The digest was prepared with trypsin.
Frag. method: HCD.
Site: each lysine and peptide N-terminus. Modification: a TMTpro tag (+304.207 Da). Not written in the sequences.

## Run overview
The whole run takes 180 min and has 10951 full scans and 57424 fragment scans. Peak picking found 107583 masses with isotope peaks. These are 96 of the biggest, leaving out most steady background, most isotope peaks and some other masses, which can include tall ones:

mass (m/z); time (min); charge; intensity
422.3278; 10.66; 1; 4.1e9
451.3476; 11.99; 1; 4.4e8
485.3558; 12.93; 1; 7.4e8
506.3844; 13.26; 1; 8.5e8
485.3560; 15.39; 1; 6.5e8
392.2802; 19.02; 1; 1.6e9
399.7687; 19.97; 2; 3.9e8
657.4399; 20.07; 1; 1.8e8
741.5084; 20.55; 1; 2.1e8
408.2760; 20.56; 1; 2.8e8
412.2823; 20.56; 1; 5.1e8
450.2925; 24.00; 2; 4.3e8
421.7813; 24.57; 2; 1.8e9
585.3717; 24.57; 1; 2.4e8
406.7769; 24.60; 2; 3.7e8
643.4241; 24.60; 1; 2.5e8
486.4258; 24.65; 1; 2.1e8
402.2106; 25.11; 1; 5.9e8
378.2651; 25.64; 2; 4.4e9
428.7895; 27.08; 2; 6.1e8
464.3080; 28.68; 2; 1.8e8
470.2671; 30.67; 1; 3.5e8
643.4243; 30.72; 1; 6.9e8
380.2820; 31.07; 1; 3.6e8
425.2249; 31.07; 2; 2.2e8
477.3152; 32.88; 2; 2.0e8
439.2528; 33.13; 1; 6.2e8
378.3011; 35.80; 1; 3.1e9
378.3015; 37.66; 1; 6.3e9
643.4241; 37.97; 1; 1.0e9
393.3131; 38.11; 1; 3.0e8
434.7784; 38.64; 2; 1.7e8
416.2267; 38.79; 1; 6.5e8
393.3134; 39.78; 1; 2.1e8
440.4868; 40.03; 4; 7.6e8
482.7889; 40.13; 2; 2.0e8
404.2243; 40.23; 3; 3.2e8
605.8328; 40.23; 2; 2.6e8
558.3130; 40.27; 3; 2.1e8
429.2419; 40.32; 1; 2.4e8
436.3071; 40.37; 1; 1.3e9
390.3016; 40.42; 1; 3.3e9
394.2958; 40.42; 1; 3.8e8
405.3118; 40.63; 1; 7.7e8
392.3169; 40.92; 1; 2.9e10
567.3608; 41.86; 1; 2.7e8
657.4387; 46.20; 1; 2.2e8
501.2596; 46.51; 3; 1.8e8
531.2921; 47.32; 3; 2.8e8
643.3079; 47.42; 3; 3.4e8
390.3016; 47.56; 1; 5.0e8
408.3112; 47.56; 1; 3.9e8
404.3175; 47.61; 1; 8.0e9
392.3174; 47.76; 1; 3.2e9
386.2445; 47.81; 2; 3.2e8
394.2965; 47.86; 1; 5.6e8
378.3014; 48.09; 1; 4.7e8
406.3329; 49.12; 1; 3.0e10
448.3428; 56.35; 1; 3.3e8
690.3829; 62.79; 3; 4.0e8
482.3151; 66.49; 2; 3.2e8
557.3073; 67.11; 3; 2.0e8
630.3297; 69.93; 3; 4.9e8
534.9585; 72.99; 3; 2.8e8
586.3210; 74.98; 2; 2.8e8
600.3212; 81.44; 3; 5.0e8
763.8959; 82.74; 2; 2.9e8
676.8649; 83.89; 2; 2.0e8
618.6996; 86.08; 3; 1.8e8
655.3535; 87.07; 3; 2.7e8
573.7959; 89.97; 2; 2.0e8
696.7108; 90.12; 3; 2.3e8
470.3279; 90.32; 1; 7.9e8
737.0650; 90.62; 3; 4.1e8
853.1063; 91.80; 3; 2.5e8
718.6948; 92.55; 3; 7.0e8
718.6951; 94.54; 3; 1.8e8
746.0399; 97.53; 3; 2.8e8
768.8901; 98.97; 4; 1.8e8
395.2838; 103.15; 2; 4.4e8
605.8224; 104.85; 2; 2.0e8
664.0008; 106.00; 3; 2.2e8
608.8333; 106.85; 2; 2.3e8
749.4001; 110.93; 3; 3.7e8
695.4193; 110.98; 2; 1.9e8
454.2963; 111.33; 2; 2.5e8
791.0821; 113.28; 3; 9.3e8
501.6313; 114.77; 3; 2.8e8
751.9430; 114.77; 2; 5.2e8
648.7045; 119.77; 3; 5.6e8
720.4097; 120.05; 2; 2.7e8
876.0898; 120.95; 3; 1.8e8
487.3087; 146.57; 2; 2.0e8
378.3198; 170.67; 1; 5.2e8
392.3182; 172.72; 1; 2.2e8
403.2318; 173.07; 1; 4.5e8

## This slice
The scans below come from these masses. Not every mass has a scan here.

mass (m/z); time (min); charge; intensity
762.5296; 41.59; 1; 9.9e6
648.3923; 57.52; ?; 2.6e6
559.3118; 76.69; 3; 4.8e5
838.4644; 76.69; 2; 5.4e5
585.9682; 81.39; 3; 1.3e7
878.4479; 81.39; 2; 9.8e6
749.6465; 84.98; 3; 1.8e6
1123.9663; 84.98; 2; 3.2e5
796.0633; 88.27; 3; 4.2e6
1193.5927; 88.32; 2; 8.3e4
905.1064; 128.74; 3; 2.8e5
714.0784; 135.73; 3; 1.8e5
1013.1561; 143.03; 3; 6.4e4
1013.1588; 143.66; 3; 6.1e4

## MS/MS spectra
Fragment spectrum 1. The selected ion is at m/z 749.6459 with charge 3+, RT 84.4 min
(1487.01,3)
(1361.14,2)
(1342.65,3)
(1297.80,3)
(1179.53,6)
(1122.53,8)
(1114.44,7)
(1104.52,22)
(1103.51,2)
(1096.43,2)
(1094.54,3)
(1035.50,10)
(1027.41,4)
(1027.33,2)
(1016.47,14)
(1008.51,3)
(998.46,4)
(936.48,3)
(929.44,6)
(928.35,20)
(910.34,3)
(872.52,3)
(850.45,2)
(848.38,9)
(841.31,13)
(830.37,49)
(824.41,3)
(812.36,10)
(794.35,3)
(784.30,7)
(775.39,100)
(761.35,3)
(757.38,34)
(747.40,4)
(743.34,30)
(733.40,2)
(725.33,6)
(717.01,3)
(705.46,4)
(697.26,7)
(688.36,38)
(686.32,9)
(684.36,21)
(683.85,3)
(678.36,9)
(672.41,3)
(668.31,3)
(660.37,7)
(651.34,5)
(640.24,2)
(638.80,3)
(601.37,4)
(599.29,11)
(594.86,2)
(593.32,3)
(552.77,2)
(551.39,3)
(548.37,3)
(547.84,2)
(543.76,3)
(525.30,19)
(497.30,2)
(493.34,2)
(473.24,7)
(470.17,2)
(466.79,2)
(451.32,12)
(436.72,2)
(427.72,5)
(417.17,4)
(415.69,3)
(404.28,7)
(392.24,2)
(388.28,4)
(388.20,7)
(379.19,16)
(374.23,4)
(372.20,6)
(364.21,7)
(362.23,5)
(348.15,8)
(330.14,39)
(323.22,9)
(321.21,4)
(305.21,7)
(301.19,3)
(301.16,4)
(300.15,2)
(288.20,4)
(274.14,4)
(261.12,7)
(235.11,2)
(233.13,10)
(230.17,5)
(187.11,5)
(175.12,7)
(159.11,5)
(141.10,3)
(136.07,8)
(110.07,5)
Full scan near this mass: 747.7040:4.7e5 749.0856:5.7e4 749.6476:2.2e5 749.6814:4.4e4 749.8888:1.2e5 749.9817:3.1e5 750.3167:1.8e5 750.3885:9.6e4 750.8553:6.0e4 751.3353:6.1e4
Best match: GYYSPYSVSGSGS(ph)TAGS(ph)R
Assignment confidence: 0.90
Could also be: none
Peak identities:
175.12,y1
470.17,y4
362.23,b1
525.30,b2
688.36,b3
775.39,b4
1035.50,b6
1122.53,b7
301.16,y3-98
372.20,y4-98
473.24,y5-98
640.24,y6-98
697.26,y7-98
784.30,y8-98
841.31,y9-98
928.35,y10-98
1027.41,y11-98
1114.44,y12-98
757.38,b4-18
1104.52,b7-18
497.30,a2
660.37,a3
747.40,a4
1094.54,a7
159.11,int. SV-28
187.11,int. SV
233.13,int. PY-28
261.12,int. PY
274.14,int. SVS
330.14,int. YSP-18
348.15,int. YSP
136.07,imm(Y)
305.21,whole tag

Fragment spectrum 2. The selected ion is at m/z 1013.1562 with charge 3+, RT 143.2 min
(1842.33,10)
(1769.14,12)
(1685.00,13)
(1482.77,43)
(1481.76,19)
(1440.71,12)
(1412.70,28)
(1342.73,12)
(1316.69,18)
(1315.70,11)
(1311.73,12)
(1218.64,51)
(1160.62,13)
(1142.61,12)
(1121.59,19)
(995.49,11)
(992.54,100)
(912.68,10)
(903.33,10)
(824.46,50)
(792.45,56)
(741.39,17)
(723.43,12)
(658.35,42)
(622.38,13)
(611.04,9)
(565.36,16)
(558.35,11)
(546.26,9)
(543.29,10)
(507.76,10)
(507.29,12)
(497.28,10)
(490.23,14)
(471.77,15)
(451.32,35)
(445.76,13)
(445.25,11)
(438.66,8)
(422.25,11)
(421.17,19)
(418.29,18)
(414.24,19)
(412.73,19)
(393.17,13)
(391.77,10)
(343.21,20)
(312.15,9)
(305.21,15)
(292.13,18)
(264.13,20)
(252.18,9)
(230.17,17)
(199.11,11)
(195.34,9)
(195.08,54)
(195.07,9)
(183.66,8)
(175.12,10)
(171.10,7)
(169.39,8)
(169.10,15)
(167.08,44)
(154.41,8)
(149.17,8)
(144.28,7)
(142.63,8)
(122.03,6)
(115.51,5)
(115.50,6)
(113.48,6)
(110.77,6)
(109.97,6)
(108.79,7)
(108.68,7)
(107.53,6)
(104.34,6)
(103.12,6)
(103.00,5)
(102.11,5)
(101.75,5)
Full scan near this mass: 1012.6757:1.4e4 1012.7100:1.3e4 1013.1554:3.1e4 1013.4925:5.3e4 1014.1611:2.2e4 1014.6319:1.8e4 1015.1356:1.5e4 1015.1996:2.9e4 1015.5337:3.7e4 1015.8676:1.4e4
Best match: LFGTS(ph)PAAEVTPS(ph)PPEPAPALEAPAR
Assignment confidence: 0.90
Could also be: LFGTS(ph)PAAEVT(ph)PSPPEPAPALEAPAR (confidence 0.05)
These differ only in where the modification sits.
Peak identities (best match):
175.12,y1
343.21,y3
414.24,y4
543.29,y5
824.46,y8
412.73,y8^2
992.54,y10
1121.59,y11
1218.64,y12
1315.70,y13
658.35,y13^2
418.29,b1
565.36,b2
622.38,b3
723.43,b4
1481.76,y15-98
741.39,y15-98^2
792.45,b5-98
1160.62,b9-98
1440.71,b11-18
169.10,int. PA
199.11,int. TP
305.21,whole tag

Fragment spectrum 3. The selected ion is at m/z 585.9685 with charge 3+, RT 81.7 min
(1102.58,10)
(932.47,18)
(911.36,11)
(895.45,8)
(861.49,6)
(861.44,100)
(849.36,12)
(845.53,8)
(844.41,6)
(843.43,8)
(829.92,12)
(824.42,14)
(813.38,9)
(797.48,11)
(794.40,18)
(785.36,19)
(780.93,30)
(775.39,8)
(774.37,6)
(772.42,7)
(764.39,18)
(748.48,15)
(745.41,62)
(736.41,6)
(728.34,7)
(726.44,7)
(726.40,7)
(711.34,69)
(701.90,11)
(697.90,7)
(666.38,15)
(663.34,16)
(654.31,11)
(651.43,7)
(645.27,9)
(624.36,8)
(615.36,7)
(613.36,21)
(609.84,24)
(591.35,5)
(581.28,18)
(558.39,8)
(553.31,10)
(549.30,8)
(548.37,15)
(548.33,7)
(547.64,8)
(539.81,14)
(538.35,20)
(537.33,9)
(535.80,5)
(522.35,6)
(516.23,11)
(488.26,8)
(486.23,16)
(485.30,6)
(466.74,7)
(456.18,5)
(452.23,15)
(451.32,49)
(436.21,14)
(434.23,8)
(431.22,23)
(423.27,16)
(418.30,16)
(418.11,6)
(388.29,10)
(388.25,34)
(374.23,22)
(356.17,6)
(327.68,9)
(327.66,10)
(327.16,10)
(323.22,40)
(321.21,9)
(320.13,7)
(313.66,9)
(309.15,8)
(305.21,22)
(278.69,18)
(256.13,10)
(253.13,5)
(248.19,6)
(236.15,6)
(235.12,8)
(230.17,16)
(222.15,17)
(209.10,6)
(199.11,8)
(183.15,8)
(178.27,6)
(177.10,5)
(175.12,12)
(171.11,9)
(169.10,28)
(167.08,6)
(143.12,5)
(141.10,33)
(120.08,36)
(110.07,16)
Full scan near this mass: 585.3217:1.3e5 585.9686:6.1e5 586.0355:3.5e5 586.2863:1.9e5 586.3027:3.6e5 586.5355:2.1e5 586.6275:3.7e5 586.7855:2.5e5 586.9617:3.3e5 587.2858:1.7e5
Best match: T(ph)PAGLAPTNLSSSR
Assignment confidence: 0.99
Could also be: none
Peak identities:
175.12,y1
436.21,y4
549.30,y5
663.34,y6
764.39,y7
861.44,y8
431.22,y8^2
932.47,y9
466.74,y9^2
1102.58,y11
486.23,b1
654.31,b3
711.34,b4
824.42,b5
895.45,b6
843.43,y8-18
844.41,y8-17
485.30,b2-98
613.36,b4-98
726.44,b5-98
797.48,b6-98
553.31,p-98^3
305.21,whole tag

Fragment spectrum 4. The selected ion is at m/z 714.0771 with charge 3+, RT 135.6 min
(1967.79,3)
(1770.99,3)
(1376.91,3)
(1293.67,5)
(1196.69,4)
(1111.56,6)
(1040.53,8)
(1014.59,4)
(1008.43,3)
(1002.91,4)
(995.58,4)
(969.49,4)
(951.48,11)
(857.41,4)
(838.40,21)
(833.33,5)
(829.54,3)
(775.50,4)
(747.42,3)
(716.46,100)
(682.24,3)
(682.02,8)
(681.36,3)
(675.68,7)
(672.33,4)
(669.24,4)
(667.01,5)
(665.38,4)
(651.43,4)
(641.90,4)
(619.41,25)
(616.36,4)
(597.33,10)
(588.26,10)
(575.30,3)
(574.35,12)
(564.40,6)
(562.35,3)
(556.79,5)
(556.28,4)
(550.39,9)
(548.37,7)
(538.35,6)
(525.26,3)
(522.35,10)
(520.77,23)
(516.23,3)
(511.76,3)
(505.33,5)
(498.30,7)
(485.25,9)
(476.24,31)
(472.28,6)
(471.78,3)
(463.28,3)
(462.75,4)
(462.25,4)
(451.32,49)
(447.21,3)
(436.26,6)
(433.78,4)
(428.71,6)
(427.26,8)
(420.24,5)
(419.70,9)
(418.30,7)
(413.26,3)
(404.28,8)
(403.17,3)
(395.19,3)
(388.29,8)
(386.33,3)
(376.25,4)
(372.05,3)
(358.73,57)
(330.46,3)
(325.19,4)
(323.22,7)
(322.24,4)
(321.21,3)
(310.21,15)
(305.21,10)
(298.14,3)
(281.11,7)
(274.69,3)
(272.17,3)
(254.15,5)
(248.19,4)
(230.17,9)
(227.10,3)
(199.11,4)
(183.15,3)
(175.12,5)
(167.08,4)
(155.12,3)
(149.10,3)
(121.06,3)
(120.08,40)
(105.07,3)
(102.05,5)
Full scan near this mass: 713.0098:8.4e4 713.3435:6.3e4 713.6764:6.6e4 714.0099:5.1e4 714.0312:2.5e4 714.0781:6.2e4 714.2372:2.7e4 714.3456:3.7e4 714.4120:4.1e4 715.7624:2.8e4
Best match: VTS(ph)PSLAALSLPPAK
Assignment confidence: 0.98
Could also be: none
Peak identities:
451.32,y1
522.35,y2
619.41,y3
310.21,y3^2
716.46,y4
358.73,y4^2
829.54,y5
404.28,b1
505.33,b2
969.49,b6
1040.53,b7
1111.56,b8
574.35,b3-98
838.40,b5-18
951.48,b6-18
1293.67,b10-18
305.21,whole tag

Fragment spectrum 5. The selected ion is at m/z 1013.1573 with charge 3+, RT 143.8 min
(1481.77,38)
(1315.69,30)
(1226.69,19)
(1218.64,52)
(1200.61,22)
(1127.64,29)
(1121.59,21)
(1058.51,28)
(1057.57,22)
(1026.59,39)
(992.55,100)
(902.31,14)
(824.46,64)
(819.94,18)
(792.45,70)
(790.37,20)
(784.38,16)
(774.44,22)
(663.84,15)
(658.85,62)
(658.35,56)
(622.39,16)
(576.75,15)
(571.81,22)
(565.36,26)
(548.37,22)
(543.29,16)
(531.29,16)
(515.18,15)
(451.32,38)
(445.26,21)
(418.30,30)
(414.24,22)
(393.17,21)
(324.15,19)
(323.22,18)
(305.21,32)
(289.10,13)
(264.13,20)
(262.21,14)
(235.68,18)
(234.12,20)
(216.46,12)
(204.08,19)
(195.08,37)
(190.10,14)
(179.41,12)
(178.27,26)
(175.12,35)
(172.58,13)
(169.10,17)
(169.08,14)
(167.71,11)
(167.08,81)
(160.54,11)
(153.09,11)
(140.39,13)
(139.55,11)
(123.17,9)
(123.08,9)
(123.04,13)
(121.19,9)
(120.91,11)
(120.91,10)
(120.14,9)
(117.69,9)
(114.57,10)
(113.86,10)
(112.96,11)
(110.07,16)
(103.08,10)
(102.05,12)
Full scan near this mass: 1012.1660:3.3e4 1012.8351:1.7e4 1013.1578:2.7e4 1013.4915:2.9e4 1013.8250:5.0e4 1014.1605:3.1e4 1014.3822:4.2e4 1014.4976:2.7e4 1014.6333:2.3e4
The same precursor as scan 2. The peaks in common include scan 2's y4, y5, y8, y10, y11, y12, y13 and y13^2.
Best match: LFGTS(ph)PAAEVTPS(ph)PPEPAPALEAPAR
Assignment confidence: 0.80
Could also be: LFGT(ph)SPAAEVTPS(ph)PPEPAPALEAPAR (confidence 0.15)
These differ only in where the modification sits.
Peak identities (best match):
175.12,y1
414.24,y4
543.29,y5
824.46,y8
992.55,y10
1121.59,y11
1218.64,y12
1315.69,y13
658.35,y13^2
790.37,y15^2
418.30,b1
565.36,b2
622.39,b3
1058.51,b7
1481.77,y15-98
792.45,b5-98
324.15,int. PPE
102.05,imm(E)
305.21,whole tag
658.85,y13^2 iso1

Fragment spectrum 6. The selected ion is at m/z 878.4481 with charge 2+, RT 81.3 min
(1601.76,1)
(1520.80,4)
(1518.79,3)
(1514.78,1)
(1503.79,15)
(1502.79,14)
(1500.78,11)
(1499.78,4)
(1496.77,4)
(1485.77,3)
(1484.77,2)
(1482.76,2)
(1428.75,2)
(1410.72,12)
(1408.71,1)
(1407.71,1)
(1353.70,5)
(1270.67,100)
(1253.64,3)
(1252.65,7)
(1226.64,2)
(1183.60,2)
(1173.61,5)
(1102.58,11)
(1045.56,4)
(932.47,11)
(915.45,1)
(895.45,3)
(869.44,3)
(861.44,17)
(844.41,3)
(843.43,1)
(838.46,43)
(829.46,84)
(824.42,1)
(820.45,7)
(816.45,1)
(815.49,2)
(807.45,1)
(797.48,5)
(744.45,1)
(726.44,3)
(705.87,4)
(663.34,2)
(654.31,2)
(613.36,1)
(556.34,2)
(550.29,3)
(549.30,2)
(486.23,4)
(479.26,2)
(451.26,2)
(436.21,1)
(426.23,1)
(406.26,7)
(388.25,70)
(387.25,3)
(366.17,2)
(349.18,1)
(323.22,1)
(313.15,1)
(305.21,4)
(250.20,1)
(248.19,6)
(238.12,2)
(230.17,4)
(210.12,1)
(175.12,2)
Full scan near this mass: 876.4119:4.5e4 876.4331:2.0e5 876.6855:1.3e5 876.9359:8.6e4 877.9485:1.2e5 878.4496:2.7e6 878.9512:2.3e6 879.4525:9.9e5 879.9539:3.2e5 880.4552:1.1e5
Same neutral mass as scan 3, at another charge and at about the same time. The peaks in common include scan 3's b6, y1, y4, y5, y6, y8, y9 and y11.
Best match: T(ph)PAGLAPTNLSSSR
Assignment confidence: 0.99
Could also be: none
Peak identities:
175.12,y1
349.18,y3
436.21,y4
549.30,y5
663.34,y6
861.44,y8
932.47,y9
1045.56,y10
1102.58,y11
1173.61,y12
1270.67,y13
486.23,b1
654.31,b3
824.42,b5
895.45,b6
1407.71,b11
843.43,y8-18
844.41,y8-17
915.45,y9-17
1252.65,y13-18
1253.64,y13-17
556.34,b3-98
613.36,b4-98
726.44,b5-98
797.48,b6-98
829.46,p-98^2
869.44,p-18^2
313.15,int. PTN
426.23,int. PTNL
305.21,whole tag
1408.71,b11 iso1

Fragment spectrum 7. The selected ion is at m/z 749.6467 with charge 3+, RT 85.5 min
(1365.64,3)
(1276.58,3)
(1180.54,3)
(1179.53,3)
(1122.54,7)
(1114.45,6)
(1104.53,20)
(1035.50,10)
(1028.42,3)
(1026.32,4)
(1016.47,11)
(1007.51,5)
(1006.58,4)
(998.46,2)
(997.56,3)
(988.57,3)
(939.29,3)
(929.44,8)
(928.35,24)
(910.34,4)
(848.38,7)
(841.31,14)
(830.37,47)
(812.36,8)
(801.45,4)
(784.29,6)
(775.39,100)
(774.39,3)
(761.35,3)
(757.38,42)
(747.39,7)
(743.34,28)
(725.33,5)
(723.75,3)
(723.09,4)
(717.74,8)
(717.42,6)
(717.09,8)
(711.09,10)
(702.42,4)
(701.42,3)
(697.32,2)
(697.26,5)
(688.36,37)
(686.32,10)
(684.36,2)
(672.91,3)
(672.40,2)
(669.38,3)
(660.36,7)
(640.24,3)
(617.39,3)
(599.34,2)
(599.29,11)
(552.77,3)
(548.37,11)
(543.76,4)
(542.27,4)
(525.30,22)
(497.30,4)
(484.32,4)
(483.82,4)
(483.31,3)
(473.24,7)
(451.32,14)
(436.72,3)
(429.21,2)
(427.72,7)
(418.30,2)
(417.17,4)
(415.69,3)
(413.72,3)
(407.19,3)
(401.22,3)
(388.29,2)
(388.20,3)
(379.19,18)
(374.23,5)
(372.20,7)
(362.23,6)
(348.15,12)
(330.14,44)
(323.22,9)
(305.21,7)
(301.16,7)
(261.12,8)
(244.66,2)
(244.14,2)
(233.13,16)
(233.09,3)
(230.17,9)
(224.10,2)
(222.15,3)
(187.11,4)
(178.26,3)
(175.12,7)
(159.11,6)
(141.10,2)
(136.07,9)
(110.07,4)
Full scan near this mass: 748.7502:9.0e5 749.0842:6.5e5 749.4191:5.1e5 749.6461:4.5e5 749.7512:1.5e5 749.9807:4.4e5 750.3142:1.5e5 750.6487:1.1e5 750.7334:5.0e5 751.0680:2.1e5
Same precursor as scan 1. Shared peaks include scan 1's b1, b2, b3, b4, b6, b7 and y1.
Best match: GYYSPYSVSGSGS(ph)TAGS(ph)R
Assignment confidence: 0.95
Could also be: none
Peak identities:
175.12,y1
939.29,y9
1026.32,y10
362.23,b1
525.30,b2
688.36,b3
775.39,b4
1035.50,b6
1122.54,b7
1365.64,b10
244.14,y2-98
301.16,y3-98
372.20,y4-98
473.24,y5-98
640.24,y6-98
697.26,y7-98
784.29,y8-98
841.31,y9-98
928.35,y10-98
1114.45,y12-98
757.38,b4-18
1104.53,b7-18
497.30,a2
660.36,a3
747.39,a4
1007.51,a6
159.11,int. SV-28
187.11,int. SV
233.13,int. PY-28
261.12,int. PY
330.14,int. YSP-18
348.15,int. YSP
136.07,imm(Y)
305.21,whole tag

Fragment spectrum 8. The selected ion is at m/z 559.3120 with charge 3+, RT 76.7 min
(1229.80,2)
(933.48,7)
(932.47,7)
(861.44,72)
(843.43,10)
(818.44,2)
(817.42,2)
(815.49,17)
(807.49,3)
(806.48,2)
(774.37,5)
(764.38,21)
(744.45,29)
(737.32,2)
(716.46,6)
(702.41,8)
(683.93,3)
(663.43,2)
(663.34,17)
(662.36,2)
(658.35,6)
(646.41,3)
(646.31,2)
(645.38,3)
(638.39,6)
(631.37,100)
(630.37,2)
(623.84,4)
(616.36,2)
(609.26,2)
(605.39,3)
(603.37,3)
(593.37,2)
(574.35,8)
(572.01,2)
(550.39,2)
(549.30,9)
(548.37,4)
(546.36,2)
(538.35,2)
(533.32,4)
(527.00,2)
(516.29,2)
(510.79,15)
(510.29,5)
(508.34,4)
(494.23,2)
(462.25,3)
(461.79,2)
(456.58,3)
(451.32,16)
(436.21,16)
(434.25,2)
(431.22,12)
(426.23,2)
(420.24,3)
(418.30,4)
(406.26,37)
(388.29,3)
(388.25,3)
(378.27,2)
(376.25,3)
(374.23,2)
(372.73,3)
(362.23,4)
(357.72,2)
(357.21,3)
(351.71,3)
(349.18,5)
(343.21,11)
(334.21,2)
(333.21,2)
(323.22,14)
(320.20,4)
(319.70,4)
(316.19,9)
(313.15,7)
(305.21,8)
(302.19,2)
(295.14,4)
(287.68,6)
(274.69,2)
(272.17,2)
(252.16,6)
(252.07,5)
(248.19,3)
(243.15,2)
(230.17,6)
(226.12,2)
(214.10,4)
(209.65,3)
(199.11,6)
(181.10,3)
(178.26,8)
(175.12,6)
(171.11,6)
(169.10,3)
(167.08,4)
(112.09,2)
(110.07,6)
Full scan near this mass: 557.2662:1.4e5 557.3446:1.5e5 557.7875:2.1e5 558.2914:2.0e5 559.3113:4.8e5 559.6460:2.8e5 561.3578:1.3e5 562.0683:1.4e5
Against scan 6, the neutral mass is about 79.97 Da lighter. The peaks in common include scan 6's y1, y3, y4, y5, y6, y8 and y9. Shifted by that mass: scan 6's b1 to 406.26, b3 to 574.35, b5 to 744.45, b6 to 815.49.
Best match: TPAGLAPTNLSSSR
Assignment confidence: 0.99
Could also be: none
Peak identities:
175.12,y1
349.18,y3
436.21,y4
549.30,y5
663.34,y6
764.38,y7
861.44,y8
431.22,y8^2
932.47,y9
406.26,b1
574.35,b3
631.37,b4
744.45,b5
815.49,b6
646.31,y6-17
843.43,y8-18
378.27,a1
546.36,a3
603.37,a4
716.46,a5
169.10,int. PA
171.11,int. GL
181.10,int. PT-18
199.11,int. PT
226.12,int. PAG
295.14,int. PTN-18
313.15,int. PTN
426.23,int. PTNL
112.09,imm(R-17)
305.21,whole tag
933.48,y9 iso1

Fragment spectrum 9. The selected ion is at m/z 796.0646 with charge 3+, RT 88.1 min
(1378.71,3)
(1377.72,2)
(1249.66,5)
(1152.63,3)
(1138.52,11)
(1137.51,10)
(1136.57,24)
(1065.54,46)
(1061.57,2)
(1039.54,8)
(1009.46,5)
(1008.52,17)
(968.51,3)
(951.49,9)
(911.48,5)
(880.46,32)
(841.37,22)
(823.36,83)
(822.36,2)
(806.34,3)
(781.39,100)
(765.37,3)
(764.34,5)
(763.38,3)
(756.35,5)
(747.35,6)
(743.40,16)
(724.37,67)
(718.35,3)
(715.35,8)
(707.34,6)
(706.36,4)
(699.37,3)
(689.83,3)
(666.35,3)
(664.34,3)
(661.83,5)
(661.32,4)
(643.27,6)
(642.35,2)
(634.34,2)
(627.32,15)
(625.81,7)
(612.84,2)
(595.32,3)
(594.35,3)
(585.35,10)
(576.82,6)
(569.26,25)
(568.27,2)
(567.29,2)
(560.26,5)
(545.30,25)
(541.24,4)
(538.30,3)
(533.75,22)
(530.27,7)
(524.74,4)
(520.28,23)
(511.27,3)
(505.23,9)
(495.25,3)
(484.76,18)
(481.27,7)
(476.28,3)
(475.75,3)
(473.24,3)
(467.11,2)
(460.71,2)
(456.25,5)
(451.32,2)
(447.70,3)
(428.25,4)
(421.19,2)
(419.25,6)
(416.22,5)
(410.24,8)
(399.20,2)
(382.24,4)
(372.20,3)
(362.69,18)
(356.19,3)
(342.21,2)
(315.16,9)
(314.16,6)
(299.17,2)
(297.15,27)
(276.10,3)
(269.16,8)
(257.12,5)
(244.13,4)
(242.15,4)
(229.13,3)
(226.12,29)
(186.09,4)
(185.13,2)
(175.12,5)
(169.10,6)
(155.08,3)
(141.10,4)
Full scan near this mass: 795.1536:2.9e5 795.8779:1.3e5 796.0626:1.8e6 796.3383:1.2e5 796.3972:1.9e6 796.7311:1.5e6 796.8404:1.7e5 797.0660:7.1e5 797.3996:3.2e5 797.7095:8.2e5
Best match: NGS(ph)PTPAGALAGGAVGPPGGPGSR
Assignment confidence: 0.99
Could also be: none
Peak identities:
175.12,y1
416.22,y4
473.24,y5
530.27,y6
627.32,y7
314.16,y7^2
724.37,y8
362.69,y8^2
781.39,y9
880.46,y10
951.49,y11
1008.52,y12
1065.54,y13
1136.57,y14
1249.66,y15
1377.72,y17
419.25,b1
476.28,b2
643.27,b3
841.37,b5
1009.46,b7
1137.51,b9
399.20,y4-17
257.12,y6-17^2
706.36,y8-18
707.34,y8-17
763.38,y9-18
545.30,b3-98
642.35,b4-98
743.40,b5-98
823.36,b5-18
911.48,b7-98
968.51,b8-98
1039.54,b9-98
1152.63,b10-98
141.10,int. PA-28
155.08,int. GP
169.10,int. PA
185.13,int. AL
186.09,int. AGG
226.12,int. PAG
242.15,int. GAL
297.15,int. PAGA
299.17,int. LAGG
410.24,int. PAGAL
481.27,int. PAGALA
495.25,int. PTPAGA
1138.52,b9 iso1
1378.71,y17 iso1

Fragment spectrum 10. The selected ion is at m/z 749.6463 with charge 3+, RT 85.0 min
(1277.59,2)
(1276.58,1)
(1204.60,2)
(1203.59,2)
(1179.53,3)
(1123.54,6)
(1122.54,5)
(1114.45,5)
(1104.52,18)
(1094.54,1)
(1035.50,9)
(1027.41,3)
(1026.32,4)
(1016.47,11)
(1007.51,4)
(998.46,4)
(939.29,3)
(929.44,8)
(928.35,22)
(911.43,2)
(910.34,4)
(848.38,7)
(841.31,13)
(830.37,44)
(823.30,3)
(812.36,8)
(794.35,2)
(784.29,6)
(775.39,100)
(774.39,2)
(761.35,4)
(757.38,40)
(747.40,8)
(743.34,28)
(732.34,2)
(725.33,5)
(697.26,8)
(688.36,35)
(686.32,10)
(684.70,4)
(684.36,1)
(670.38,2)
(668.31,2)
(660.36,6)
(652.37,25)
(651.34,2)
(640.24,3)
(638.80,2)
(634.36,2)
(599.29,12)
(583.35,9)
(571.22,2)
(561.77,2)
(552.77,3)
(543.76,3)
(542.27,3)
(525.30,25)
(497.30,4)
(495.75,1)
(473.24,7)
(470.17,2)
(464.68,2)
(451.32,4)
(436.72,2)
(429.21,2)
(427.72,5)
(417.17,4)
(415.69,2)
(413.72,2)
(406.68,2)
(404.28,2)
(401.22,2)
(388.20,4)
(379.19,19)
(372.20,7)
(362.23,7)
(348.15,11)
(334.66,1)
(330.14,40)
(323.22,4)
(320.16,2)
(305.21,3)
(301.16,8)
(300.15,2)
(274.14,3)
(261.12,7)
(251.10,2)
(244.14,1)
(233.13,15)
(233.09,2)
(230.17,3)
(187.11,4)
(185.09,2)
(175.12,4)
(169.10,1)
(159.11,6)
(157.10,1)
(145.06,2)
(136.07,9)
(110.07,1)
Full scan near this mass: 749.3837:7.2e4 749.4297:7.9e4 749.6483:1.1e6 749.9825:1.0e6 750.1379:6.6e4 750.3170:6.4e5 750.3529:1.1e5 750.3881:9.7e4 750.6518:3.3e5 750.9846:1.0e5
Same precursor as scan 1. Shared peaks include scan 1's b1, b2, b3, b4, b6, b7, y1 and y4.
Best match: GYYSPYSVSGSGS(ph)TAGS(ph)R
Assignment confidence: 0.95
Could also be: none
Peak identities:
175.12,y1
470.17,y4
571.22,y5
939.29,y9
1026.32,y10
362.23,b1
525.30,b2
688.36,b3
775.39,b4
1035.50,b6
1122.54,b7
244.14,y2-98
301.16,y3-98
372.20,y4-98
473.24,y5-98
640.24,y6-98
697.26,y7-98
784.29,y8-98
841.31,y9-98
928.35,y10-98
464.68,y10-98^2
1027.41,y11-98
1114.45,y12-98
757.38,b4-18
1104.52,b7-18
1203.59,b8-18
497.30,a2
660.36,a3
747.40,a4
1007.51,a6
1094.54,a7
145.06,int. SG
157.10,int. SP-28
159.11,int. SV-28
169.10,int. SV-18
185.09,int. SP
187.11,int. SV
233.09,int. YS-18
233.13,int. PY-28
251.10,int. YS
261.12,int. PY
274.14,int. SVS
330.14,int. YSP-18
348.15,int. YSP
136.07,imm(Y)
305.21,whole tag
1123.54,b7 iso1
1204.60,b8-18 iso1

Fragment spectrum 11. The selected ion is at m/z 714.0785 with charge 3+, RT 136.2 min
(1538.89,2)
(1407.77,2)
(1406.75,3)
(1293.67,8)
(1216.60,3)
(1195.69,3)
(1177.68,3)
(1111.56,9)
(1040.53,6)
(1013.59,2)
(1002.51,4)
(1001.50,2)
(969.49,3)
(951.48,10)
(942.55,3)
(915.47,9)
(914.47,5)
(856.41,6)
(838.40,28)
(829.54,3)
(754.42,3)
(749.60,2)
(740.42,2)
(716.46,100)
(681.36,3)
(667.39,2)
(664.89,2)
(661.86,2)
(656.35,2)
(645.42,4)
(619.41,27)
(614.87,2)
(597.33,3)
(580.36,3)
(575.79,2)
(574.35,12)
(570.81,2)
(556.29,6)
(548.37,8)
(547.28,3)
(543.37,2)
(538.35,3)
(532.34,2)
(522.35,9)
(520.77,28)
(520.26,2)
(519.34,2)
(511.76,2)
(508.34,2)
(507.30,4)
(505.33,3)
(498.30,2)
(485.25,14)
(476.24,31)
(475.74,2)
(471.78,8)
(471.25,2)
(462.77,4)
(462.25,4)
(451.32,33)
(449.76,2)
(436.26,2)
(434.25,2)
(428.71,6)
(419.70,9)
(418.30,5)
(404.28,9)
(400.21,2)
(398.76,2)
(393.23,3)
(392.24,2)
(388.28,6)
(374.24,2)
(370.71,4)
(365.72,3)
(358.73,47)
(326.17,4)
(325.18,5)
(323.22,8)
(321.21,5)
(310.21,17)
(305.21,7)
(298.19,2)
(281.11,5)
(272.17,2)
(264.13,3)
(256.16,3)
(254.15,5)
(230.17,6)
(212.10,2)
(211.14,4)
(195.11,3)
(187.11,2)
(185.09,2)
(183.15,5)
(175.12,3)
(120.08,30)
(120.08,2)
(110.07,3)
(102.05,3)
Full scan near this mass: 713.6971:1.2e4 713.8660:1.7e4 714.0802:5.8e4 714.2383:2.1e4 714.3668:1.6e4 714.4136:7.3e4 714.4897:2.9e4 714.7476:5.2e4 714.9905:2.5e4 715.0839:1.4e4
The same precursor as scan 4. Recurring here: scan 4's b8, y1, y2, y3, y3^2, y4, y4^2 and y5.
Best match: VTS(ph)PSLAALSLPPAK
Assignment confidence: 0.98
Could also be: none
Peak identities:
451.32,y1
522.35,y2
619.41,y3
310.21,y3^2
716.46,y4
358.73,y4^2
829.54,y5
404.28,b1
505.33,b2
856.41,b5
969.49,b6
1040.53,b7
1111.56,b8
574.35,b3-98
838.40,b5-18
951.48,b6-18
942.55,b7-98
1013.59,b8-98
1293.67,b10-18
1406.75,b11-18
183.15,int. LP-28
185.09,int. PS
195.11,int. PP
211.14,int. LP
256.16,int. LAA
305.21,whole tag

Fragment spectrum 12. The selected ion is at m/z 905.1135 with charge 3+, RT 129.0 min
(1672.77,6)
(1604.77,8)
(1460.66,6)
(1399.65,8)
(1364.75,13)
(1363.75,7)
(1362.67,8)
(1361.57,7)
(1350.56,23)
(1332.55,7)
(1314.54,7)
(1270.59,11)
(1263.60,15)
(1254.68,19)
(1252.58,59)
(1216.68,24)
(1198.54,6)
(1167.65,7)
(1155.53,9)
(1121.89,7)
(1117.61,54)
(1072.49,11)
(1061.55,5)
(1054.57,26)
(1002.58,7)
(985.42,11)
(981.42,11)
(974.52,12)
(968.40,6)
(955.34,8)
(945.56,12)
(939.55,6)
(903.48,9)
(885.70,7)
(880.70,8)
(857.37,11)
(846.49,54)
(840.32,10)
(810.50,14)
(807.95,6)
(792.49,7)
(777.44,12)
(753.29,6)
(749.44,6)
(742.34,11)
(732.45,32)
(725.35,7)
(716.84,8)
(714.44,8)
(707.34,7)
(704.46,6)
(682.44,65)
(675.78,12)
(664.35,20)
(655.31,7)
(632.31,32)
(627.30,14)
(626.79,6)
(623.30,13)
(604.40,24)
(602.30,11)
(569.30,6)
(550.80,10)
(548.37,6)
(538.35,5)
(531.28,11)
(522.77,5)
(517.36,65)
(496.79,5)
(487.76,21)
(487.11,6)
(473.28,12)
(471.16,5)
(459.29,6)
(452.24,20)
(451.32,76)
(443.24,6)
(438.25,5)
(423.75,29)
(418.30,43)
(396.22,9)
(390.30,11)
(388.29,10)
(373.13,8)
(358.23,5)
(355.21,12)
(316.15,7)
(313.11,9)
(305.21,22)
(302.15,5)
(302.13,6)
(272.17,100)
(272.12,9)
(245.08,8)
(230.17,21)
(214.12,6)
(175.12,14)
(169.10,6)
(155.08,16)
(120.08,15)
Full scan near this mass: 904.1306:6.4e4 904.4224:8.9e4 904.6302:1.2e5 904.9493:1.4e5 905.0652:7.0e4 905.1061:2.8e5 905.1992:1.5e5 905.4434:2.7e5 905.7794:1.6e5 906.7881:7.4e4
Best match: IVSQNVGDVFPGIQDSGQDT(ph)PR
Assignment confidence: 0.90
Could also be: none
Peak identities:
175.12,y1
272.17,y2
753.29,y6
840.32,y7
955.34,y8
1350.56,y12
675.78,y12^2
418.30,b1
517.36,b2
604.40,b3
732.45,b4
846.49,b5
945.56,b6
1002.58,b7
1117.61,b8
1216.68,b9
1363.75,b10
355.21,y3-98
655.31,y6-98
742.34,y7-98
857.37,y8-98
985.42,y9-98
1155.53,y11-98
1252.58,y12-98
1332.55,y12-18
626.79,y12-98^2
1399.65,y13-98
714.44,b4-18
390.30,a1
704.46,a4
155.08,int. PG
214.12,int. NV
272.12,int. VGD
302.15,int. FPG
396.22,int. PGIQ
120.08,imm(F)
305.21,whole tag

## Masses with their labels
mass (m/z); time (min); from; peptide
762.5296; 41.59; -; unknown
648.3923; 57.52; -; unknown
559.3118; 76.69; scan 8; TPAGLAPTNLSSSR
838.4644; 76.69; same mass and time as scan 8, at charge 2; TPAGLAPTNLSSSR
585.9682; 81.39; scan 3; T(ph)PAGLAPTNLSSSR
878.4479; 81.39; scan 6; T(ph)PAGLAPTNLSSSR
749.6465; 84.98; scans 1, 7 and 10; GYYSPYSVSGSGS(ph)TAGS(ph)R
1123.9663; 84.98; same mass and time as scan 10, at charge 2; GYYSPYSVSGSGS(ph)TAGS(ph)R
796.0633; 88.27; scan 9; NGS(ph)PTPAGALAGGAVGPPGGPGSR
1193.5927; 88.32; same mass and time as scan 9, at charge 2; NGS(ph)PTPAGALAGGAVGPPGGPGSR
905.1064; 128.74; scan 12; IVSQNVGDVFPGIQDSGQDT(ph)PR
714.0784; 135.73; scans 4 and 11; VTS(ph)PSLAALSLPPAK
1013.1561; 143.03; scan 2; LFGTS(ph)PAAEVTPS(ph)PPEPAPALEAPAR (site uncertain)
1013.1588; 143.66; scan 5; LFGTS(ph)PAAEVTPS(ph)PPEPAPALEAPAR (site uncertain)